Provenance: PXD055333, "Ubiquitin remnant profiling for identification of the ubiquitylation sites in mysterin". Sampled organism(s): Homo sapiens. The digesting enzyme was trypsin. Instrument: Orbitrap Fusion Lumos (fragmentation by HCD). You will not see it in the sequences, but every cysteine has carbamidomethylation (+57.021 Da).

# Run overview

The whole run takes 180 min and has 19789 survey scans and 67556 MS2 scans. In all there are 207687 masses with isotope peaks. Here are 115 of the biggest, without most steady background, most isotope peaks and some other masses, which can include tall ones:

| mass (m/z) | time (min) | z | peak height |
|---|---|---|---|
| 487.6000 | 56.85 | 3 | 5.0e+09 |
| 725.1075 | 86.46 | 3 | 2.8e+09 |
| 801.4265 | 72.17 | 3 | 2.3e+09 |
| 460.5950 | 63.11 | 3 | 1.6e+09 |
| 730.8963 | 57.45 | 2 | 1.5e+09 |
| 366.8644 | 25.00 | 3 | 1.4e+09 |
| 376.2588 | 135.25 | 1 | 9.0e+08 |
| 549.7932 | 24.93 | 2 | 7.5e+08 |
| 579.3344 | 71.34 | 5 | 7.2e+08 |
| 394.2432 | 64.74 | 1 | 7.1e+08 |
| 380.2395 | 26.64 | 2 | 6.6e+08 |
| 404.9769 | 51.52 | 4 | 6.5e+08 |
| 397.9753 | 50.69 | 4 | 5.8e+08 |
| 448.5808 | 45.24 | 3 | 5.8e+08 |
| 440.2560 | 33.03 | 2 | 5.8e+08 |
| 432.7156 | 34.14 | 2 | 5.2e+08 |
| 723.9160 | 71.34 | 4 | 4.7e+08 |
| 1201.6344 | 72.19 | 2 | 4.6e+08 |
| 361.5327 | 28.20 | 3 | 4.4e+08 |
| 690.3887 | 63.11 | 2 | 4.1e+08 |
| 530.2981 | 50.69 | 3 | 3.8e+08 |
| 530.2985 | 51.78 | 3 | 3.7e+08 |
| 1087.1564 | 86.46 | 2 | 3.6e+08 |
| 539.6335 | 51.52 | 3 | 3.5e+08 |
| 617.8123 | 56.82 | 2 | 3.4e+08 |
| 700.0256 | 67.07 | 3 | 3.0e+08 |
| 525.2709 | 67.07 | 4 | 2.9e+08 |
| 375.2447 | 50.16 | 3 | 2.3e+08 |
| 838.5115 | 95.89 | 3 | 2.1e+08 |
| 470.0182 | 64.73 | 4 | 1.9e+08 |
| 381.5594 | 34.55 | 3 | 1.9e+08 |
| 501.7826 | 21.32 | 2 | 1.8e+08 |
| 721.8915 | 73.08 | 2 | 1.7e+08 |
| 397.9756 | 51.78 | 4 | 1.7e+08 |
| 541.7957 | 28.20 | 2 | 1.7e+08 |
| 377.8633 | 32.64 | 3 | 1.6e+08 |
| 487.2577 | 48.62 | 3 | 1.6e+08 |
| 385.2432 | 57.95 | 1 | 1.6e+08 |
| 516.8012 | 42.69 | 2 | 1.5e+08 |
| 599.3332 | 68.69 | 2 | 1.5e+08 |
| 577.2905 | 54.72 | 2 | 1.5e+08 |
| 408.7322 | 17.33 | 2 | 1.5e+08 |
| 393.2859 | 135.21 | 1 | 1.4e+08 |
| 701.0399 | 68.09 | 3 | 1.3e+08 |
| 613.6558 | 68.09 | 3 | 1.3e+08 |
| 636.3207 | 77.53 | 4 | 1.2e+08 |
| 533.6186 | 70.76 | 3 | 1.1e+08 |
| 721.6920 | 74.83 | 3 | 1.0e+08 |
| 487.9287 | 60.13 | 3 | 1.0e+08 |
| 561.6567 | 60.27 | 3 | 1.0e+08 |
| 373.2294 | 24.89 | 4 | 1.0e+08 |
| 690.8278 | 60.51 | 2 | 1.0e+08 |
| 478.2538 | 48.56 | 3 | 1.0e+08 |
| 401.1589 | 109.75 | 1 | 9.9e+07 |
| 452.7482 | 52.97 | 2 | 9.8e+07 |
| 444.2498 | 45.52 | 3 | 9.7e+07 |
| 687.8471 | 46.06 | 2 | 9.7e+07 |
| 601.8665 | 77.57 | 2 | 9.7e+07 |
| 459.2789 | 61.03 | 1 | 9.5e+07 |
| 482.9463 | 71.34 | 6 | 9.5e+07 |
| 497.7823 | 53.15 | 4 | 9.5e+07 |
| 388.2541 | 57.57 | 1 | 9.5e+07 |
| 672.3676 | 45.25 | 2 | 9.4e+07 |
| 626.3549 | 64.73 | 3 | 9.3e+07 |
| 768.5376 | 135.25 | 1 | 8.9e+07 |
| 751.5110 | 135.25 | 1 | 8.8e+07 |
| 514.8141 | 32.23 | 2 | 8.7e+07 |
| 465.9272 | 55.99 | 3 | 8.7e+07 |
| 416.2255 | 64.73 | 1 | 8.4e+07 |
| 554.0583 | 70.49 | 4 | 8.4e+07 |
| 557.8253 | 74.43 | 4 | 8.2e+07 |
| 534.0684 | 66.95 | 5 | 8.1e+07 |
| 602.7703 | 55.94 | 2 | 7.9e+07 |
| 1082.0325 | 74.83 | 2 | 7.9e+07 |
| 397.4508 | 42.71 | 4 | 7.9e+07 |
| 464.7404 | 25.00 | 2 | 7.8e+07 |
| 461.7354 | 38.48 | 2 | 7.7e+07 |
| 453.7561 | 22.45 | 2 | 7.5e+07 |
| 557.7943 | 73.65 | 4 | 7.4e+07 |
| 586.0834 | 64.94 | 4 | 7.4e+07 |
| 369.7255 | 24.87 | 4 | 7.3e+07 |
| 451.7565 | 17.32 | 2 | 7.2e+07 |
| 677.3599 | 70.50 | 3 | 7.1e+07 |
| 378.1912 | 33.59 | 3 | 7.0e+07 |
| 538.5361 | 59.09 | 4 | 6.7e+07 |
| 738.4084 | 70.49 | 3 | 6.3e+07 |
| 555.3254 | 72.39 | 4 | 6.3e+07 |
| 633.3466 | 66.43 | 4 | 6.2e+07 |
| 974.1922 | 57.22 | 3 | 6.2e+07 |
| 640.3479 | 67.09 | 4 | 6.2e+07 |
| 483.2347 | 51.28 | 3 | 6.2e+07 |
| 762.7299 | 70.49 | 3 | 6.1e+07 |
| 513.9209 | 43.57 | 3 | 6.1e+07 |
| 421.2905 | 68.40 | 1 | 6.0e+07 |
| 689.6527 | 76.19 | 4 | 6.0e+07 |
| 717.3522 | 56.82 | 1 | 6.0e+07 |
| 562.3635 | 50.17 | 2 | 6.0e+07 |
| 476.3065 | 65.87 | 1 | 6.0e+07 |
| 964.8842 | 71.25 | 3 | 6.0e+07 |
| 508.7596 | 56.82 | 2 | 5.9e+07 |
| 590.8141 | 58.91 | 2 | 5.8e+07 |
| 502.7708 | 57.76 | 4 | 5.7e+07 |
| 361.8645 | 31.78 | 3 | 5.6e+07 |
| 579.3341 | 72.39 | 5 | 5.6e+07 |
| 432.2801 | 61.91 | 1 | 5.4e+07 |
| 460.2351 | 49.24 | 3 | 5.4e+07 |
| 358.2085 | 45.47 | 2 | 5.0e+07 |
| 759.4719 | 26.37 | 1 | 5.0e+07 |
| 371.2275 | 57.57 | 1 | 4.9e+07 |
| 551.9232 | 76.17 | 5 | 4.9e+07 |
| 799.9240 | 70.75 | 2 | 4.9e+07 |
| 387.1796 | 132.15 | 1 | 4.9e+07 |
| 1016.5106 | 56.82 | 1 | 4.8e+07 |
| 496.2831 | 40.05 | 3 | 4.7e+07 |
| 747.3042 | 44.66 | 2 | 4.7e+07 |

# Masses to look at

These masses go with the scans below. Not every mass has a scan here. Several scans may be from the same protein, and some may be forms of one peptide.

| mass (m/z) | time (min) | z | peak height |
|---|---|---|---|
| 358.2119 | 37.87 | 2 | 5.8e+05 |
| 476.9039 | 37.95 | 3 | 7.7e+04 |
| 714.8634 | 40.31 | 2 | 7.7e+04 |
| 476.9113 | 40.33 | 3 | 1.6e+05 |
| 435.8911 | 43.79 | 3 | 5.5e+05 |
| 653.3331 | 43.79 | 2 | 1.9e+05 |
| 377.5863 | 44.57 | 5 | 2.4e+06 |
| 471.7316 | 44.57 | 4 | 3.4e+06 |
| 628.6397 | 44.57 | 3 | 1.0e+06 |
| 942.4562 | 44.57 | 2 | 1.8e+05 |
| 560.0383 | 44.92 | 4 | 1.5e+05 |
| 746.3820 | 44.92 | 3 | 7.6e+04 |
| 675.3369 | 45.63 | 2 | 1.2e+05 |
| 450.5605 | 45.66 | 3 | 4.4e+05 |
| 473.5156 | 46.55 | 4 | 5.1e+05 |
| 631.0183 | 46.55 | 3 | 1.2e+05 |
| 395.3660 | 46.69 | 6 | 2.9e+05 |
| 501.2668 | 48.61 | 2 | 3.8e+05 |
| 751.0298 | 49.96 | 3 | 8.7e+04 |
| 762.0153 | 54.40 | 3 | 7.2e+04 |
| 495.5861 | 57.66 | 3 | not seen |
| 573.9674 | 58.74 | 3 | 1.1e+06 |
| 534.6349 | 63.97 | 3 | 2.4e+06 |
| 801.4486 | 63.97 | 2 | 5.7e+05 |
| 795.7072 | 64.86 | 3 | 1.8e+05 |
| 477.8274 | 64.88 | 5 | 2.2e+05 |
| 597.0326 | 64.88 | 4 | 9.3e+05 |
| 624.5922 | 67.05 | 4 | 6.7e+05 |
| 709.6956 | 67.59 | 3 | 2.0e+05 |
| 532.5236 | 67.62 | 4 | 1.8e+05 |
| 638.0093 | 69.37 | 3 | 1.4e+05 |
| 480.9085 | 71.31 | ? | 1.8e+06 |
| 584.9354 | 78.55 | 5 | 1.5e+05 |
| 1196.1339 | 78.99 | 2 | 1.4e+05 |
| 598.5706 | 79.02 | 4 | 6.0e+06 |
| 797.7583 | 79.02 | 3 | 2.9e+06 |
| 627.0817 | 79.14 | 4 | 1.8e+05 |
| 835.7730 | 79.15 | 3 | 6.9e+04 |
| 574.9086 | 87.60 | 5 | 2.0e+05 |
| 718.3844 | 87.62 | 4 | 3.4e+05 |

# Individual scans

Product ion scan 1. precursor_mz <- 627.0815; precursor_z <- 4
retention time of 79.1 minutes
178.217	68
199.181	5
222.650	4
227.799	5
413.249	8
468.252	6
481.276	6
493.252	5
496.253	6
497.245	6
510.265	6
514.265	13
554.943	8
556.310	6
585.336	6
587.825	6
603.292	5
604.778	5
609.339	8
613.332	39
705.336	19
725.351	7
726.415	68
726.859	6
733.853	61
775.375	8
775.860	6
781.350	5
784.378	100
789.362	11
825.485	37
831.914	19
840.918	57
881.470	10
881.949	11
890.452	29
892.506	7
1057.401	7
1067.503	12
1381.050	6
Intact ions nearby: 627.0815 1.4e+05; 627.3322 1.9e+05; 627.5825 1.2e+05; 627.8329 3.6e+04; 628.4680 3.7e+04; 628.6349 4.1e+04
Peak identities: 413.249 b7^2, 496.253 b4-H2O, 514.265 b4, 585.336 a5, 603.292 y11-H2O^2, 613.332 b5, 705.336 y12^2, 726.415 b6, 733.853 y13^2, 775.375 y14-H2O^2, 775.860 y14-NH3^2, 784.378 y14^2, 825.485 b7, 831.914 y15-H2O^2, 840.918 y15^2, 881.949 y16-NH3^2, 890.452 y16^2, 1067.503 y10
ID: K[GG]GDVVIVLTGWRPGSGFTNTMR
Reliability: 90%
Close rivals: n/a

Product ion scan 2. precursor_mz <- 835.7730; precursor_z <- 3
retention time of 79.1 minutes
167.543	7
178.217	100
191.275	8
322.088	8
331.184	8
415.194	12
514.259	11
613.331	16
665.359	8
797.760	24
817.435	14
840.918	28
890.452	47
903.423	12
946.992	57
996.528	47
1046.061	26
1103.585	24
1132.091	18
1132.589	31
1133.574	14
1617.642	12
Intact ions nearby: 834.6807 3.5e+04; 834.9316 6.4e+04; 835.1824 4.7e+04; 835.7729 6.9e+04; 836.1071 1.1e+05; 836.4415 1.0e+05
The same neutral mass as scan 1, at another charge and at about the same time. Shared peaks include scan 1's b4, b5, y15^2 and y16^2.
Peak identities: 415.194 b3, 514.259 b4, 613.331 b5, 840.918 y15^2, 890.452 y16^2, 946.992 y17^2, 996.528 y18^2, 1046.061 y19^2, 1103.585 y20^2, 1132.091 y21^2, 1132.589 y21^2 13C
ID: K[GG]GDVVIVLTGWRPGSGFTNTMR
Reliability: 90%
Close rivals: n/a

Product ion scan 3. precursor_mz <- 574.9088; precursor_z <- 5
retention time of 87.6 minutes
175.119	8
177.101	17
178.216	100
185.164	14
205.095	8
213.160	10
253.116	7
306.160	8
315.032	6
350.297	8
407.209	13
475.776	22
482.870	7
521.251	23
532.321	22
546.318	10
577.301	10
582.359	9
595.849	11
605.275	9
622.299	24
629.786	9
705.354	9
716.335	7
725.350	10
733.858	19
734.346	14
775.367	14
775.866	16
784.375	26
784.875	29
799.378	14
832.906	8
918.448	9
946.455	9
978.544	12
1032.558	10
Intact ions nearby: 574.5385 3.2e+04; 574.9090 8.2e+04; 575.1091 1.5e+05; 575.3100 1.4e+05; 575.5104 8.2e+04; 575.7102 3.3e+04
Compared with scan 1, this peptide measures about 365.21 Da heavier. The peaks in common include that scan's y13^2 and y14^2. Shifted by that mass, divided by the ion's charge: scan 1's b5 to 978.544 (b9 here), b7^2 to 595.849 (b11^2 here).
Peak identities: 175.119 y1, 177.101 a2, 185.164 VI-CO internal, 205.095 b2, 213.160 VI internal, 306.160 y2, 407.209 y3, 521.251 y4, 546.318 b10^2, 595.849 b11^2, 605.275 y5-NH3, 622.299 y5, 733.858 y13^2, 775.367 y14-H2O^2, 775.866 y14-NH3^2, 784.375 y14^2, 784.875 y14^2 13C, 978.544 b9
ID: GFFKKGDVVIVLTGWRPGSGFTNTMR
Reliability: 90%
Close rivals: n/a

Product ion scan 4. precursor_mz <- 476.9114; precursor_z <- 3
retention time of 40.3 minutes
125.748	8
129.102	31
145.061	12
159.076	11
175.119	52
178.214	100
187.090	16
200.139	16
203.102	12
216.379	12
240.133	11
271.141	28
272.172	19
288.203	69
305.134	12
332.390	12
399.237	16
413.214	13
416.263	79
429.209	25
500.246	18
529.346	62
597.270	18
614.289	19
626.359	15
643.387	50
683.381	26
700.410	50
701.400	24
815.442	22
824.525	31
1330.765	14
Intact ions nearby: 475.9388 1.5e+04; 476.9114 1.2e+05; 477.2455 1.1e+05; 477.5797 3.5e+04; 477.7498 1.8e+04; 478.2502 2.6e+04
Peak identities: 159.076 b2, 175.119 y1, 288.203 y2, 399.237 y7^2, 413.214 INAN internal, 683.381 y6-NH3, 700.410 y6
ID: ASDRDSPINANLR
Reliability: 85%
Close rivals: n/a

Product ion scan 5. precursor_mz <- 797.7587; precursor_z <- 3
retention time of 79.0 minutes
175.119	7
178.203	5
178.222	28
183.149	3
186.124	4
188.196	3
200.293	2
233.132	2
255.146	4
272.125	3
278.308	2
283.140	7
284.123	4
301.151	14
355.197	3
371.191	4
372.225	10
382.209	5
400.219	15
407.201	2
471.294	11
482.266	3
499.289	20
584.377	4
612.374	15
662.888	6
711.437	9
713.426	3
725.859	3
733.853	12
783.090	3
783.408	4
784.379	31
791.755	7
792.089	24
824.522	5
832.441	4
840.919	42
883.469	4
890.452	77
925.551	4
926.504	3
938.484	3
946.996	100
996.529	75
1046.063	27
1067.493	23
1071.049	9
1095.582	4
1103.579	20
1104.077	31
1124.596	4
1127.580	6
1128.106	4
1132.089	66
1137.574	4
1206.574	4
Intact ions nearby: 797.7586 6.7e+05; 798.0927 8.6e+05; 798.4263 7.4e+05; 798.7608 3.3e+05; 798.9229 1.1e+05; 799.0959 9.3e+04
Compared with scan 1, the neutral mass is about 114.04 Da lighter. Shared peaks include scan 1's y10, y13^2, y14^2, y15^2 and y16^2. Moved by the same mass: scan 1's b4 to 400.219, b5 to 499.289, b6 to 612.374, b7 to 711.437.
Peak identities: 175.119 y1, 186.124 b2, 272.125 GDV internal, 283.140 b3-H2O, 284.123 b3-NH3, 301.151 b3, 371.191 GDVV internal, 372.225 a4, 382.209 b4-H2O, 400.219 b4, 471.294 a5, 482.266 b5-NH3, 499.289 b5, 584.377 a6, 612.374 b6, 662.888 b12^2, 711.437 b7, 733.853 y13^2, 784.379 y14^2, 791.755 parent-H2O^3, 792.089 parent-NH3^3, 824.522 b8, 840.919 y15^2, 890.452 y16^2, 938.484 y17-NH3^2, 946.996 y17^2, 996.529 y18^2, 1046.063 y19^2, 1067.493 y10, 1103.579 y20^2, 1104.077 y20^2 13C, 1132.089 y21^2, 1206.574 y11-NH3
ID: KGDVVIVLTGWRPGSGFTNTMR
Reliability: 99%
Close rivals: n/a

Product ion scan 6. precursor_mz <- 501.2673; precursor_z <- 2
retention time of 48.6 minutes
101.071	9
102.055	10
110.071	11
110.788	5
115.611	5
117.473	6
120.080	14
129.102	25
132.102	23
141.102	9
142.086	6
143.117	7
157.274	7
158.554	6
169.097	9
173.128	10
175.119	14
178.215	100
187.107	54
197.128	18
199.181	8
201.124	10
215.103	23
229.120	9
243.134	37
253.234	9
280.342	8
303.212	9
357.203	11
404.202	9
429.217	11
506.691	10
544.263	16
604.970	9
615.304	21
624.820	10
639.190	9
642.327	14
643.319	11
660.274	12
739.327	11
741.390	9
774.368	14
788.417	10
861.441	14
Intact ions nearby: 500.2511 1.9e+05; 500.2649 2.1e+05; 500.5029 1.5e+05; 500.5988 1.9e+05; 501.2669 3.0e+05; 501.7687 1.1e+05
Peak identities: no assignments
ID: unassigned

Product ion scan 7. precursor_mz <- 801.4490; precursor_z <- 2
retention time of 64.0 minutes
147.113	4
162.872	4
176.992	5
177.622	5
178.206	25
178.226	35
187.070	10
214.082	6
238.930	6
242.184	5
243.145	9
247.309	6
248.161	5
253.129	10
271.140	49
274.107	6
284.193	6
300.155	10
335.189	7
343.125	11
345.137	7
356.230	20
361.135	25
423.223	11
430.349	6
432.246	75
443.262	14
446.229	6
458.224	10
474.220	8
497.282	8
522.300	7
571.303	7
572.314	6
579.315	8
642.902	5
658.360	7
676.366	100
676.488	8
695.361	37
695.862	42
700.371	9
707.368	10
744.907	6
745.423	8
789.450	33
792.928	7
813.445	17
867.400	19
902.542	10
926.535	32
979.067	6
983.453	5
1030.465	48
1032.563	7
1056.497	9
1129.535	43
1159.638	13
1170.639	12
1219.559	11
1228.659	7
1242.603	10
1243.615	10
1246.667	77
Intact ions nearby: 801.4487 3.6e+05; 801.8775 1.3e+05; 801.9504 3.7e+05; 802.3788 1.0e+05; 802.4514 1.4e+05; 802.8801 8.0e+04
Peak identities: 147.113 y1, 248.161 y2, 335.189 y3, 356.230 b2, 432.246 y4, 443.262 b3, 458.224 SQEI internal, 579.315 y5, 658.360 y6-H2O, 676.366 y6, 700.371 b5, 744.907 y12^2, 789.450 y7, 792.928 parent-NH3^2, 813.445 b6, 902.542 y8, 926.535 b7, 1159.638 y10, 1170.639 b9, 1228.659 y11-H2O, 1246.667 y11
ID: LK[GG]SQEIIPFPSTK
Reliability: 99%
Close rivals: n/a
Another precursor seems to contribute: SSGEIVYCGQVFEK (2+, m/z 801.88): 361.135 b4, 423.223 y3, 474.220 b5, 707.368 y6, 867.400 y7, 1030.465 y8, 1129.535 y9

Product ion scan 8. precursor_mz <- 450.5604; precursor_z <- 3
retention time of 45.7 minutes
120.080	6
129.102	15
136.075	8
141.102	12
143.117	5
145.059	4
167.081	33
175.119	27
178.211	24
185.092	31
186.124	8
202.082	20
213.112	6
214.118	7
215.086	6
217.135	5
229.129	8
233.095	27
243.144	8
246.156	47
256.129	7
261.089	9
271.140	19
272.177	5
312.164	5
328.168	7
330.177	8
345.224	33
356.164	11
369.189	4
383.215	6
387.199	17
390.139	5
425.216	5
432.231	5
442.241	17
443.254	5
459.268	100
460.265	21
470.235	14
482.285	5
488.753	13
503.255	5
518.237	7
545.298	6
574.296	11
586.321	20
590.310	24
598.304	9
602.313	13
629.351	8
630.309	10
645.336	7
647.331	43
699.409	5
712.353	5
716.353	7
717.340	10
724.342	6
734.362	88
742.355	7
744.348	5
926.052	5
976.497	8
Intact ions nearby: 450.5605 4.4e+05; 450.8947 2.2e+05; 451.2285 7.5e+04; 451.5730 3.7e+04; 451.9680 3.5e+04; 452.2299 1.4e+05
Peak identities: 175.119 y1, 186.124 NV-CO internal, 214.118 NV internal, 229.129 y2-NH3, 233.095 a2, 246.156 y2, 261.089 b2, 312.164 K[GG]S-H2O internal, 330.177 K[GG]S internal, 345.224 y3, 356.164 b3-H2O, 369.189 K[GG]SG-H2O internal, 387.199 K[GG]SG internal, 442.241 y4-NH3, 459.268 y4, 488.753 y8^2, 518.237 K[GG]SGM internal, 545.298 y9^2, 590.310 y5, 598.304 b4-H2O, 630.309 y6-NH3, 647.331 y6, 716.353 y7-H2O, 717.340 y7-NH3, 734.362 y7, 742.355 b6-H2O, 976.497 y8
ID: EMIK[GG]SGMNVAR
Reliability: 99%
Close rivals: n/a

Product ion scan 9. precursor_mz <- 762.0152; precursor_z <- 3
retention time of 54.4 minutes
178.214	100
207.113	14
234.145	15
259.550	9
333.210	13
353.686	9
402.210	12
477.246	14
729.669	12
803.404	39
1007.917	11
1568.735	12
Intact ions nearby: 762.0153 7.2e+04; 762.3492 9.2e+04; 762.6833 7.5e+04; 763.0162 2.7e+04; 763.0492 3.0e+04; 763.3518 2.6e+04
Peak identities: 207.113 a2, 234.145 y2, 333.210 y3, 353.686 y6^2, 402.210 y7^2, 477.246 b3, 803.404 y7
ID: AYK[GG]TTWGDGGENSPCNVVSK
Reliability: 90%
Close rivals: n/a

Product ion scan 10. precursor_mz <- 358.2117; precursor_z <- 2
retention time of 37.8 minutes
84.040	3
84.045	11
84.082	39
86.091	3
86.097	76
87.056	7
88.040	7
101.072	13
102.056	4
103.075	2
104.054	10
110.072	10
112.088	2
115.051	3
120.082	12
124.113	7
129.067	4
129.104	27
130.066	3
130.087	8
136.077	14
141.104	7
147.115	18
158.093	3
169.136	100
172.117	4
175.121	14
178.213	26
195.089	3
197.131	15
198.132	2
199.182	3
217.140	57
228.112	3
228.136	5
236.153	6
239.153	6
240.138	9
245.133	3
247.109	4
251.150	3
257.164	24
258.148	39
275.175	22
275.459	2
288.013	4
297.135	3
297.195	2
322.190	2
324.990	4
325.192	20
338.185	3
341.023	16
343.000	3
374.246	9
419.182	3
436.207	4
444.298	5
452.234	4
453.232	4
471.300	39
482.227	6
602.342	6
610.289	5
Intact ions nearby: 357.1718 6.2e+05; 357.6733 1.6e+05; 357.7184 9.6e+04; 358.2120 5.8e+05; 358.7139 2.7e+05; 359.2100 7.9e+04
Peak identities: no assignments
ID: none found

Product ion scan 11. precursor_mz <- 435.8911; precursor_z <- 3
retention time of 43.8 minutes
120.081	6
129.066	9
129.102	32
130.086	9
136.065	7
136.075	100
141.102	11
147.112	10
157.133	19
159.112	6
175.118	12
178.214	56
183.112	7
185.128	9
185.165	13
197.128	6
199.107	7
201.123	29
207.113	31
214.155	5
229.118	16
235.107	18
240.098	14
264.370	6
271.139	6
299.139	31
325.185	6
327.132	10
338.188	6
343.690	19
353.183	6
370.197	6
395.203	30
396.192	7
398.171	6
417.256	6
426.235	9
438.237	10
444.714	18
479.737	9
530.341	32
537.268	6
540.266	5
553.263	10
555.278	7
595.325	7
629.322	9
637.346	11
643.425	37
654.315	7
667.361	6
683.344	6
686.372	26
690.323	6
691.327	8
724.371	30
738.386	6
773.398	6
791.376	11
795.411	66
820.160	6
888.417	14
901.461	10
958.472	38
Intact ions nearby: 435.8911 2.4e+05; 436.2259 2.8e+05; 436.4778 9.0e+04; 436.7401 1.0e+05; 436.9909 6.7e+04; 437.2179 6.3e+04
Peak identities: 136.075 immonium Y, 157.133 a2, 175.118 y1, 185.128 b2, 395.203 y3, 398.171 AYY internal, 479.737 y7^2, 637.346 y4, 724.371 y5, 795.411 y6, 958.472 y7
ID: IAYYASK[GG]GYR
Reliability: 99%
Close rivals: n/a

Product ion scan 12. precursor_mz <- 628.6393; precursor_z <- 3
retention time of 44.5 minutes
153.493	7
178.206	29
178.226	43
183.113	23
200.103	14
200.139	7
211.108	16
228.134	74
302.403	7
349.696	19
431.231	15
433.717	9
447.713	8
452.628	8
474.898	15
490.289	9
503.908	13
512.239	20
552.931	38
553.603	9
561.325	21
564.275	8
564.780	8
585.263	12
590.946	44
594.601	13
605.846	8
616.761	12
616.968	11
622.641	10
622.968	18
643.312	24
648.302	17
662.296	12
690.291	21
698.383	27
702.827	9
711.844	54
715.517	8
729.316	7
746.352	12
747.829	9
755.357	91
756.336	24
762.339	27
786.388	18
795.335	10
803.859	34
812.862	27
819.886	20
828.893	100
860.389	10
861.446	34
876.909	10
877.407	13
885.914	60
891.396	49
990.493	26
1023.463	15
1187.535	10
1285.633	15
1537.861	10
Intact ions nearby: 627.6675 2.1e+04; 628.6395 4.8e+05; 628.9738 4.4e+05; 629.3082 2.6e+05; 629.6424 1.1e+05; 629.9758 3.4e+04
Peak identities: 200.139 a2, 211.108 b2-NH3, 228.134 b2, 349.696 y6^2, 431.231 y7^2, 447.713 b8^2, 490.289 y4, 503.908 y13^3, 512.239 b9^2, 552.931 y14^3, 561.325 y5, 564.275 y9^2, 564.780 y9^2 13C, 590.946 y15^3, 622.641 parent-H2O^3, 622.968 parent-NH3^3, 643.312 y11^2, 662.296 b11^2, 698.383 y6, 711.844 y12^2, 746.352 y13-H2O^2, 755.357 y13^2, 762.339 b13^2, 803.859 b14-H2O^2, 812.862 b14^2, 819.886 y14-H2O^2, 828.893 y14^2, 860.389 b15-H2O^2, 861.446 y7, 876.909 y15-H2O^2, 877.407 y15-H2O^2 13C, 885.914 y15^2, 990.493 y8, 1023.463 b9, 1285.633 y11
ID: LNFSHGTHEYHAETIK
Reliability: 99%
Close rivals: n/a

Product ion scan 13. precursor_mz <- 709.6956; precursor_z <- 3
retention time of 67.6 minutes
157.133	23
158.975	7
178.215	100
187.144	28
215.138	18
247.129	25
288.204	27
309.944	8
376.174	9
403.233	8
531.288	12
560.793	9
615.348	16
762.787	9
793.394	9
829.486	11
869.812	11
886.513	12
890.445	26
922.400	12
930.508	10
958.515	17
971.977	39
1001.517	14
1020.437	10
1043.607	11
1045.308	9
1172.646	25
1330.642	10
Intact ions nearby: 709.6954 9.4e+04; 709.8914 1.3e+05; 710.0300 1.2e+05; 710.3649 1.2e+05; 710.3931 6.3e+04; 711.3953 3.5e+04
Peak identities: 157.133 a2, 288.204 y2, 403.233 y3, 531.288 y4, 886.513 y6, 890.445 y14^2, 971.977 y15^2, 1330.642 y10
ID: AIYSSFKDDVDLK[GG]QDLR
Reliability: 90%
Close rivals: n/a

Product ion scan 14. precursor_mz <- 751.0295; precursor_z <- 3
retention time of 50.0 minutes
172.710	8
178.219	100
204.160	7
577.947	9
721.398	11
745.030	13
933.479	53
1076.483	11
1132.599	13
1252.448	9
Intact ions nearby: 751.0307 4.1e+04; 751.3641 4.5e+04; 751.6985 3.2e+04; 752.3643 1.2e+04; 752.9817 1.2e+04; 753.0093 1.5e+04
Peak identities: 721.398 y6, 745.030 parent-H2O^3, 933.479 y8, 1076.483 b10
ID: QDGESYKNPGK[GG]PDGVNYIR
Reliability: 40%
Close rivals: QDGESYK[GG]NPGKPDGVNYIR - 15%
Localization is not certain.

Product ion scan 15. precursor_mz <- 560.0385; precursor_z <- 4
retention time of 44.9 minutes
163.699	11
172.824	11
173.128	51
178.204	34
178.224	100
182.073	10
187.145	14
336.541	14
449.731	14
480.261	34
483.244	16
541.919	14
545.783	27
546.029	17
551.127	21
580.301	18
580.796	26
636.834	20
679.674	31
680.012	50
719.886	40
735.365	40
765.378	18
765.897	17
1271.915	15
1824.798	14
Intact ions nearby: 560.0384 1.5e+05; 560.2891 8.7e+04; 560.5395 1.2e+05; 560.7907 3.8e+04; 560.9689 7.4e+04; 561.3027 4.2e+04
Peak identities: 173.128 a2, 483.244 b9^2, 580.301 y10^2, 636.834 y11^2, 679.674 y18^3, 680.012 y18^3 13C, 735.365 y6, 765.378 y14^2
ID: TVK[GG]HGAGAEISTVHPEQYAK
Reliability: 90%
Close rivals: n/a

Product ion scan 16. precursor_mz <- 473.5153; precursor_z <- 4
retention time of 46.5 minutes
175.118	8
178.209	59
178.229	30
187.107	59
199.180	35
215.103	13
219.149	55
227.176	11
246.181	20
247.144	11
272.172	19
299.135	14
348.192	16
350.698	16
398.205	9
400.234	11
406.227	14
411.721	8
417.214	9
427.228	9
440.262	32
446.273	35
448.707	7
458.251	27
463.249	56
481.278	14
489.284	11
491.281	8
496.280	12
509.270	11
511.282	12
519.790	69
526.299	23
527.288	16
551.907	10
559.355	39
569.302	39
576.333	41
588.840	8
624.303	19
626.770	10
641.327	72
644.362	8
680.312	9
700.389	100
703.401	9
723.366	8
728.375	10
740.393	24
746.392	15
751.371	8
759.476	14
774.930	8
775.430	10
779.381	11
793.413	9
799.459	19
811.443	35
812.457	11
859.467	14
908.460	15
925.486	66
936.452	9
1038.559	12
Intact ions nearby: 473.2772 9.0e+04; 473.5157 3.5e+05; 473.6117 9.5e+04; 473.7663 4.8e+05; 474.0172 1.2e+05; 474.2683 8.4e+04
Peak identities: 187.107 a2, 199.180 LI-CO internal, 215.103 b2, 227.176 LI internal, 246.181 y2, 299.135 PSN internal, 398.205 PSNV internal, 406.227 y6^2, 427.228 KPSN internal, 440.262 y4, 463.249 y7^2, 509.270 b5-H2O, 511.282 y8-NH3^2, 519.790 y8^2, 527.288 b5, 569.302 y5, 576.333 y9^2, 624.303 b6-NH3, 641.327 b6, 723.366 b7-NH3, 740.393 b7, 746.392 b13-NH3^2, 774.930 y13^2, 775.430 y13^2 13C, 811.443 y6, 908.460 y7-NH3, 925.486 y7, 1038.559 y8
ID: DVKPSNVLINK[GG]EGHVK
Reliability: 99%
Close rivals: n/a

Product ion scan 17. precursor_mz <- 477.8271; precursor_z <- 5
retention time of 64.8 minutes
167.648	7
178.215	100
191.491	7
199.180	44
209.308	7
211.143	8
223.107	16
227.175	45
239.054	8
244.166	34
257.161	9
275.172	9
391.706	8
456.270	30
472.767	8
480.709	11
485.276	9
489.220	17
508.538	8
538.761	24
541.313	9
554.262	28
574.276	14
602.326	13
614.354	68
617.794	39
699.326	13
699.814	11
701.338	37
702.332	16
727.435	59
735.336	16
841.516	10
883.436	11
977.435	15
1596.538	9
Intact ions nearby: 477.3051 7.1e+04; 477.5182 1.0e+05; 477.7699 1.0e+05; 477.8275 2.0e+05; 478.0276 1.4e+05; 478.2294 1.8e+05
Peak identities: 244.166 y2, 480.709 y8-NH3^2, 489.220 y8^2, 538.761 y9^2, 554.262 b4, 574.276 y10^2, 617.794 y11^2, 699.326 y12^2, 701.338 b5, 735.336 y6, 883.436 b7-H2O, 977.435 y8
ID: KYFDFLSSYSAVNQGHCHPK
Reliability: 90%
Close rivals: n/a

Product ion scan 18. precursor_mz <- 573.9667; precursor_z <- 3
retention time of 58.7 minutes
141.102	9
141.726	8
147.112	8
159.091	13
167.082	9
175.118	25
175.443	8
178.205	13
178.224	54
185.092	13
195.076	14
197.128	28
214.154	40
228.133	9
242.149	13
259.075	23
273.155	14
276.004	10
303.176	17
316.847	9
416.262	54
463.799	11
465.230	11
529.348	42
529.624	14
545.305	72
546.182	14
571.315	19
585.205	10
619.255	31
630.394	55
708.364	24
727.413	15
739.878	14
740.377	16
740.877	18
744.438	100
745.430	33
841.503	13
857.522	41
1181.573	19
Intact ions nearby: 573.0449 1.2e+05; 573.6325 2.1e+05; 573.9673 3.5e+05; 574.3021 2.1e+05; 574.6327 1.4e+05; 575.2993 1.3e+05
Peak identities: 175.118 y1, 214.154 a2, 242.149 b2, 273.155 y5^2, 545.305 y5, 708.364 y6, 739.878 y12^2, 740.377 y12^2 13C, 740.877 y12^2 13C2, 1181.573 y9
ID: QLPSLACK[GG]YPVSSR
Reliability: 90%
Close rivals: n/a

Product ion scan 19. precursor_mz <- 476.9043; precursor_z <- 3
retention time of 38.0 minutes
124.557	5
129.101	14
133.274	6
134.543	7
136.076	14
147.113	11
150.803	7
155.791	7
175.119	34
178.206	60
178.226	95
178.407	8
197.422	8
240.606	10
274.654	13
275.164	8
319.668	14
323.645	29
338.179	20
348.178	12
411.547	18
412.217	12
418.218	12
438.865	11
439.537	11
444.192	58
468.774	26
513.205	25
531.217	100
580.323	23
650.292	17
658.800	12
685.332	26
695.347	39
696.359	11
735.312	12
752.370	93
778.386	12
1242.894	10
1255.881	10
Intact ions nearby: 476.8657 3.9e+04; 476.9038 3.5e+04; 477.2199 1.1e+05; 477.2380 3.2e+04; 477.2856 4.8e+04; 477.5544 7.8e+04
Peak identities: no assignments
ID: none found

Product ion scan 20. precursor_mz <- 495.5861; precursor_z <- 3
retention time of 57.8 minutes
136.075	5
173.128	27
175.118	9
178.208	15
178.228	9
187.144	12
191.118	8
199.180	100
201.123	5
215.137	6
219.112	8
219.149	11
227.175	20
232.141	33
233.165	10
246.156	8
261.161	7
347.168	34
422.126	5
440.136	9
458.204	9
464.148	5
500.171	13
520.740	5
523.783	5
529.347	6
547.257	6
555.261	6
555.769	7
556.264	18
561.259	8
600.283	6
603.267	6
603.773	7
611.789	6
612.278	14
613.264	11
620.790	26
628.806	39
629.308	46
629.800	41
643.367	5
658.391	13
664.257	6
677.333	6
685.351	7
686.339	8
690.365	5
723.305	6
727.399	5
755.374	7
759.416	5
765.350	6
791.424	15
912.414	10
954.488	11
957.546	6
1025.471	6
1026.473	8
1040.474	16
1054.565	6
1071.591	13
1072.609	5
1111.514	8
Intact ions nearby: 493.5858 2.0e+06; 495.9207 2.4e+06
Peak identities: no assignments
ID: no confident match

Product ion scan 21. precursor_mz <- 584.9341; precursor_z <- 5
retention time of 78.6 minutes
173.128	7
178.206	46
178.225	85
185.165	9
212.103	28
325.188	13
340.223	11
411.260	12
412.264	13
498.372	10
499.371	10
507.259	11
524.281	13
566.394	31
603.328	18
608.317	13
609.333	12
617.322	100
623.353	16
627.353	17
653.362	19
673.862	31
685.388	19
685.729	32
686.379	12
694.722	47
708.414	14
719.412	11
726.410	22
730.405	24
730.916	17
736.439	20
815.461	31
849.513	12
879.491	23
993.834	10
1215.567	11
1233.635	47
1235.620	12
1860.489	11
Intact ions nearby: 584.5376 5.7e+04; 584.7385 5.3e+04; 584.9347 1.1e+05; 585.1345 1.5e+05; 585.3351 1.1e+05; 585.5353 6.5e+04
Peak identities: 608.317 b10-H2O^2, 617.322 b10^2, 673.862 b11^2, 730.405 b12^2, 730.916 y13^2, 1233.635 b10
ID: LCARLPDFFLLLLFRGCLIGAVNLK with an M+1 precursor
Reliability: 50%
Close rivals: n/a

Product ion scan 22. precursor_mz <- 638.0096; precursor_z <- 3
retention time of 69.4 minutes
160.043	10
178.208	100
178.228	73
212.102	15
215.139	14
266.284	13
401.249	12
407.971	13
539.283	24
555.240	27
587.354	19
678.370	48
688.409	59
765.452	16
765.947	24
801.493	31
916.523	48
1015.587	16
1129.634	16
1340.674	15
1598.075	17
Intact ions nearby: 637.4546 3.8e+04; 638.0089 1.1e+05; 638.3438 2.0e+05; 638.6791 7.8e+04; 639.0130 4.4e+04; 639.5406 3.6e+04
Peak identities: no assignments
ID: unknown

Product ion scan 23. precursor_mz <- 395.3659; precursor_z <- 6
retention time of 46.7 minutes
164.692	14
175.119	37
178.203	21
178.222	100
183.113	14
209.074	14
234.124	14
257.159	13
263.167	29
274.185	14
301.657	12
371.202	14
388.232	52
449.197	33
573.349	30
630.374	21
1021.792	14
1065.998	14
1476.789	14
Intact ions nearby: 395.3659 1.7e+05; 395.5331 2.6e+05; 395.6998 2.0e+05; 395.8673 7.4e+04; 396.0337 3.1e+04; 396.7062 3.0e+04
Peak identities: 175.119 y1, 257.159 y2-NH3, 274.185 y2, 371.202 y3-NH3, 388.232 y3, 630.374 y4
ID: LNFSHGTHEYHAETIK[GG]NVR
Reliability: 60%
Close rivals: n/a

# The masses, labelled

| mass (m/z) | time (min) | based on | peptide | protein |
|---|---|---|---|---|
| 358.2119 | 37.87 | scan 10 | unassigned | - |
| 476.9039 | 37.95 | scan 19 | unassigned | - |
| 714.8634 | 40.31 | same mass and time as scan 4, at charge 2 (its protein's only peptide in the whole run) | ASDRDSPINANLR | CELSR1 (rests on one peptide) |
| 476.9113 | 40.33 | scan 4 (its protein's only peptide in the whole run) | ASDRDSPINANLR | CELSR1 (rests on one peptide) |
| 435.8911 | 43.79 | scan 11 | IAYYASK[GG]GYR | TMEM230 |
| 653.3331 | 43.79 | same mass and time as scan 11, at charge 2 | IAYYASK[GG]GYR | TMEM230 |
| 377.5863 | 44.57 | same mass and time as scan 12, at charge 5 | LNFSHGTHEYHAETIK | PKM |
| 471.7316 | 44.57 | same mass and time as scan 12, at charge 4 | LNFSHGTHEYHAETIK | PKM |
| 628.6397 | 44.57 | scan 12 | LNFSHGTHEYHAETIK | PKM |
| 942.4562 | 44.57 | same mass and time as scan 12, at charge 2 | LNFSHGTHEYHAETIK | PKM |
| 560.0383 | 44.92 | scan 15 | TVK[GG]HGAGAEISTVHPEQYAK | PIP4K2C |
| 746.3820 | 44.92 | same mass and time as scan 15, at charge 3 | TVK[GG]HGAGAEISTVHPEQYAK | PIP4K2C |
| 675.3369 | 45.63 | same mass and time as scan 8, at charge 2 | EMIK[GG]SGMNVAR | PKM |
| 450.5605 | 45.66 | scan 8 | EMIK[GG]SGMNVAR | PKM |
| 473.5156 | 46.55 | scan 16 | DVKPSNVLINK[GG]EGHVK | MAP2K3 |
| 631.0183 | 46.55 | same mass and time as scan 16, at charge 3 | DVKPSNVLINK[GG]EGHVK | MAP2K3 |
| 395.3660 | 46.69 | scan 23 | LNFSHGTHEYHAETIK[GG]NVR (uncertain) | PKM, if the peptide is right |
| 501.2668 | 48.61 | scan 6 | unassigned | - |
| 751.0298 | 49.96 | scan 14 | QDGESYKNPGK[GG]PDGVNYIR (only a guess) | JAM3, if the peptide is right |
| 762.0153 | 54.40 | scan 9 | AYK[GG]TTWGDGGENSPCNVVSK | SNAP23 |
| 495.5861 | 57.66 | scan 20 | unassigned | - |
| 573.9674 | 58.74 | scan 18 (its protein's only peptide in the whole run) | QLPSLACK[GG]YPVSSR | TMPO (rests on one peptide) |
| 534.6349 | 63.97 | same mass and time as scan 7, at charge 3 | LK[GG]SQEIIPFPSTK | TDP2 |
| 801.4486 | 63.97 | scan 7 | LK[GG]SQEIIPFPSTK | TDP2 |
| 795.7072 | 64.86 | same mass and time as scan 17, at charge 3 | KYFDFLSSYSAVNQGHCHPK | OAT |
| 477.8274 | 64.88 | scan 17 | KYFDFLSSYSAVNQGHCHPK | OAT |
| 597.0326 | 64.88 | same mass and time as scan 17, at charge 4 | KYFDFLSSYSAVNQGHCHPK | OAT |
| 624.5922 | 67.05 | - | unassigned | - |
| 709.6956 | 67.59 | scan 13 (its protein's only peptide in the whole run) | AIYSSFKDDVDLK[GG]QDLR | KIRREL1 (rests on one peptide) |
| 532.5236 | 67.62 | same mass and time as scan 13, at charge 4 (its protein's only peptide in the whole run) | AIYSSFKDDVDLK[GG]QDLR | KIRREL1 (rests on one peptide) |
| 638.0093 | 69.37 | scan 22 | unassigned | - |
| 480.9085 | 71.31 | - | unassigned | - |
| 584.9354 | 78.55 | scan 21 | LCARLPDFFLLLLFRGCLIGAVNLK with an M+1 precursor (only a guess) | JAM3, if the peptide is right |
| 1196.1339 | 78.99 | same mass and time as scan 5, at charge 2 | KGDVVIVLTGWRPGSGFTNTMR | PKM |
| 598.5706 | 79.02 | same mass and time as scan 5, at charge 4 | KGDVVIVLTGWRPGSGFTNTMR | PKM |
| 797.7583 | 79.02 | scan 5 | KGDVVIVLTGWRPGSGFTNTMR | PKM |
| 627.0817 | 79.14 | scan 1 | K[GG]GDVVIVLTGWRPGSGFTNTMR | PKM |
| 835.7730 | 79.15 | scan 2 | K[GG]GDVVIVLTGWRPGSGFTNTMR | PKM |
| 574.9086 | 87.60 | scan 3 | GFFKKGDVVIVLTGWRPGSGFTNTMR | PKM |
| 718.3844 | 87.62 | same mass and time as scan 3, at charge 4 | GFFKKGDVVIVLTGWRPGSGFTNTMR | PKM |

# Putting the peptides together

- Scans 1, 2, 3, 5, 8 and 12: 4 peptides of Pyruvate kinase PKM (PKM, P14618). These scans cover residues 63-89 and 501-526 of its 531 residues. Scan 23 may belong here too.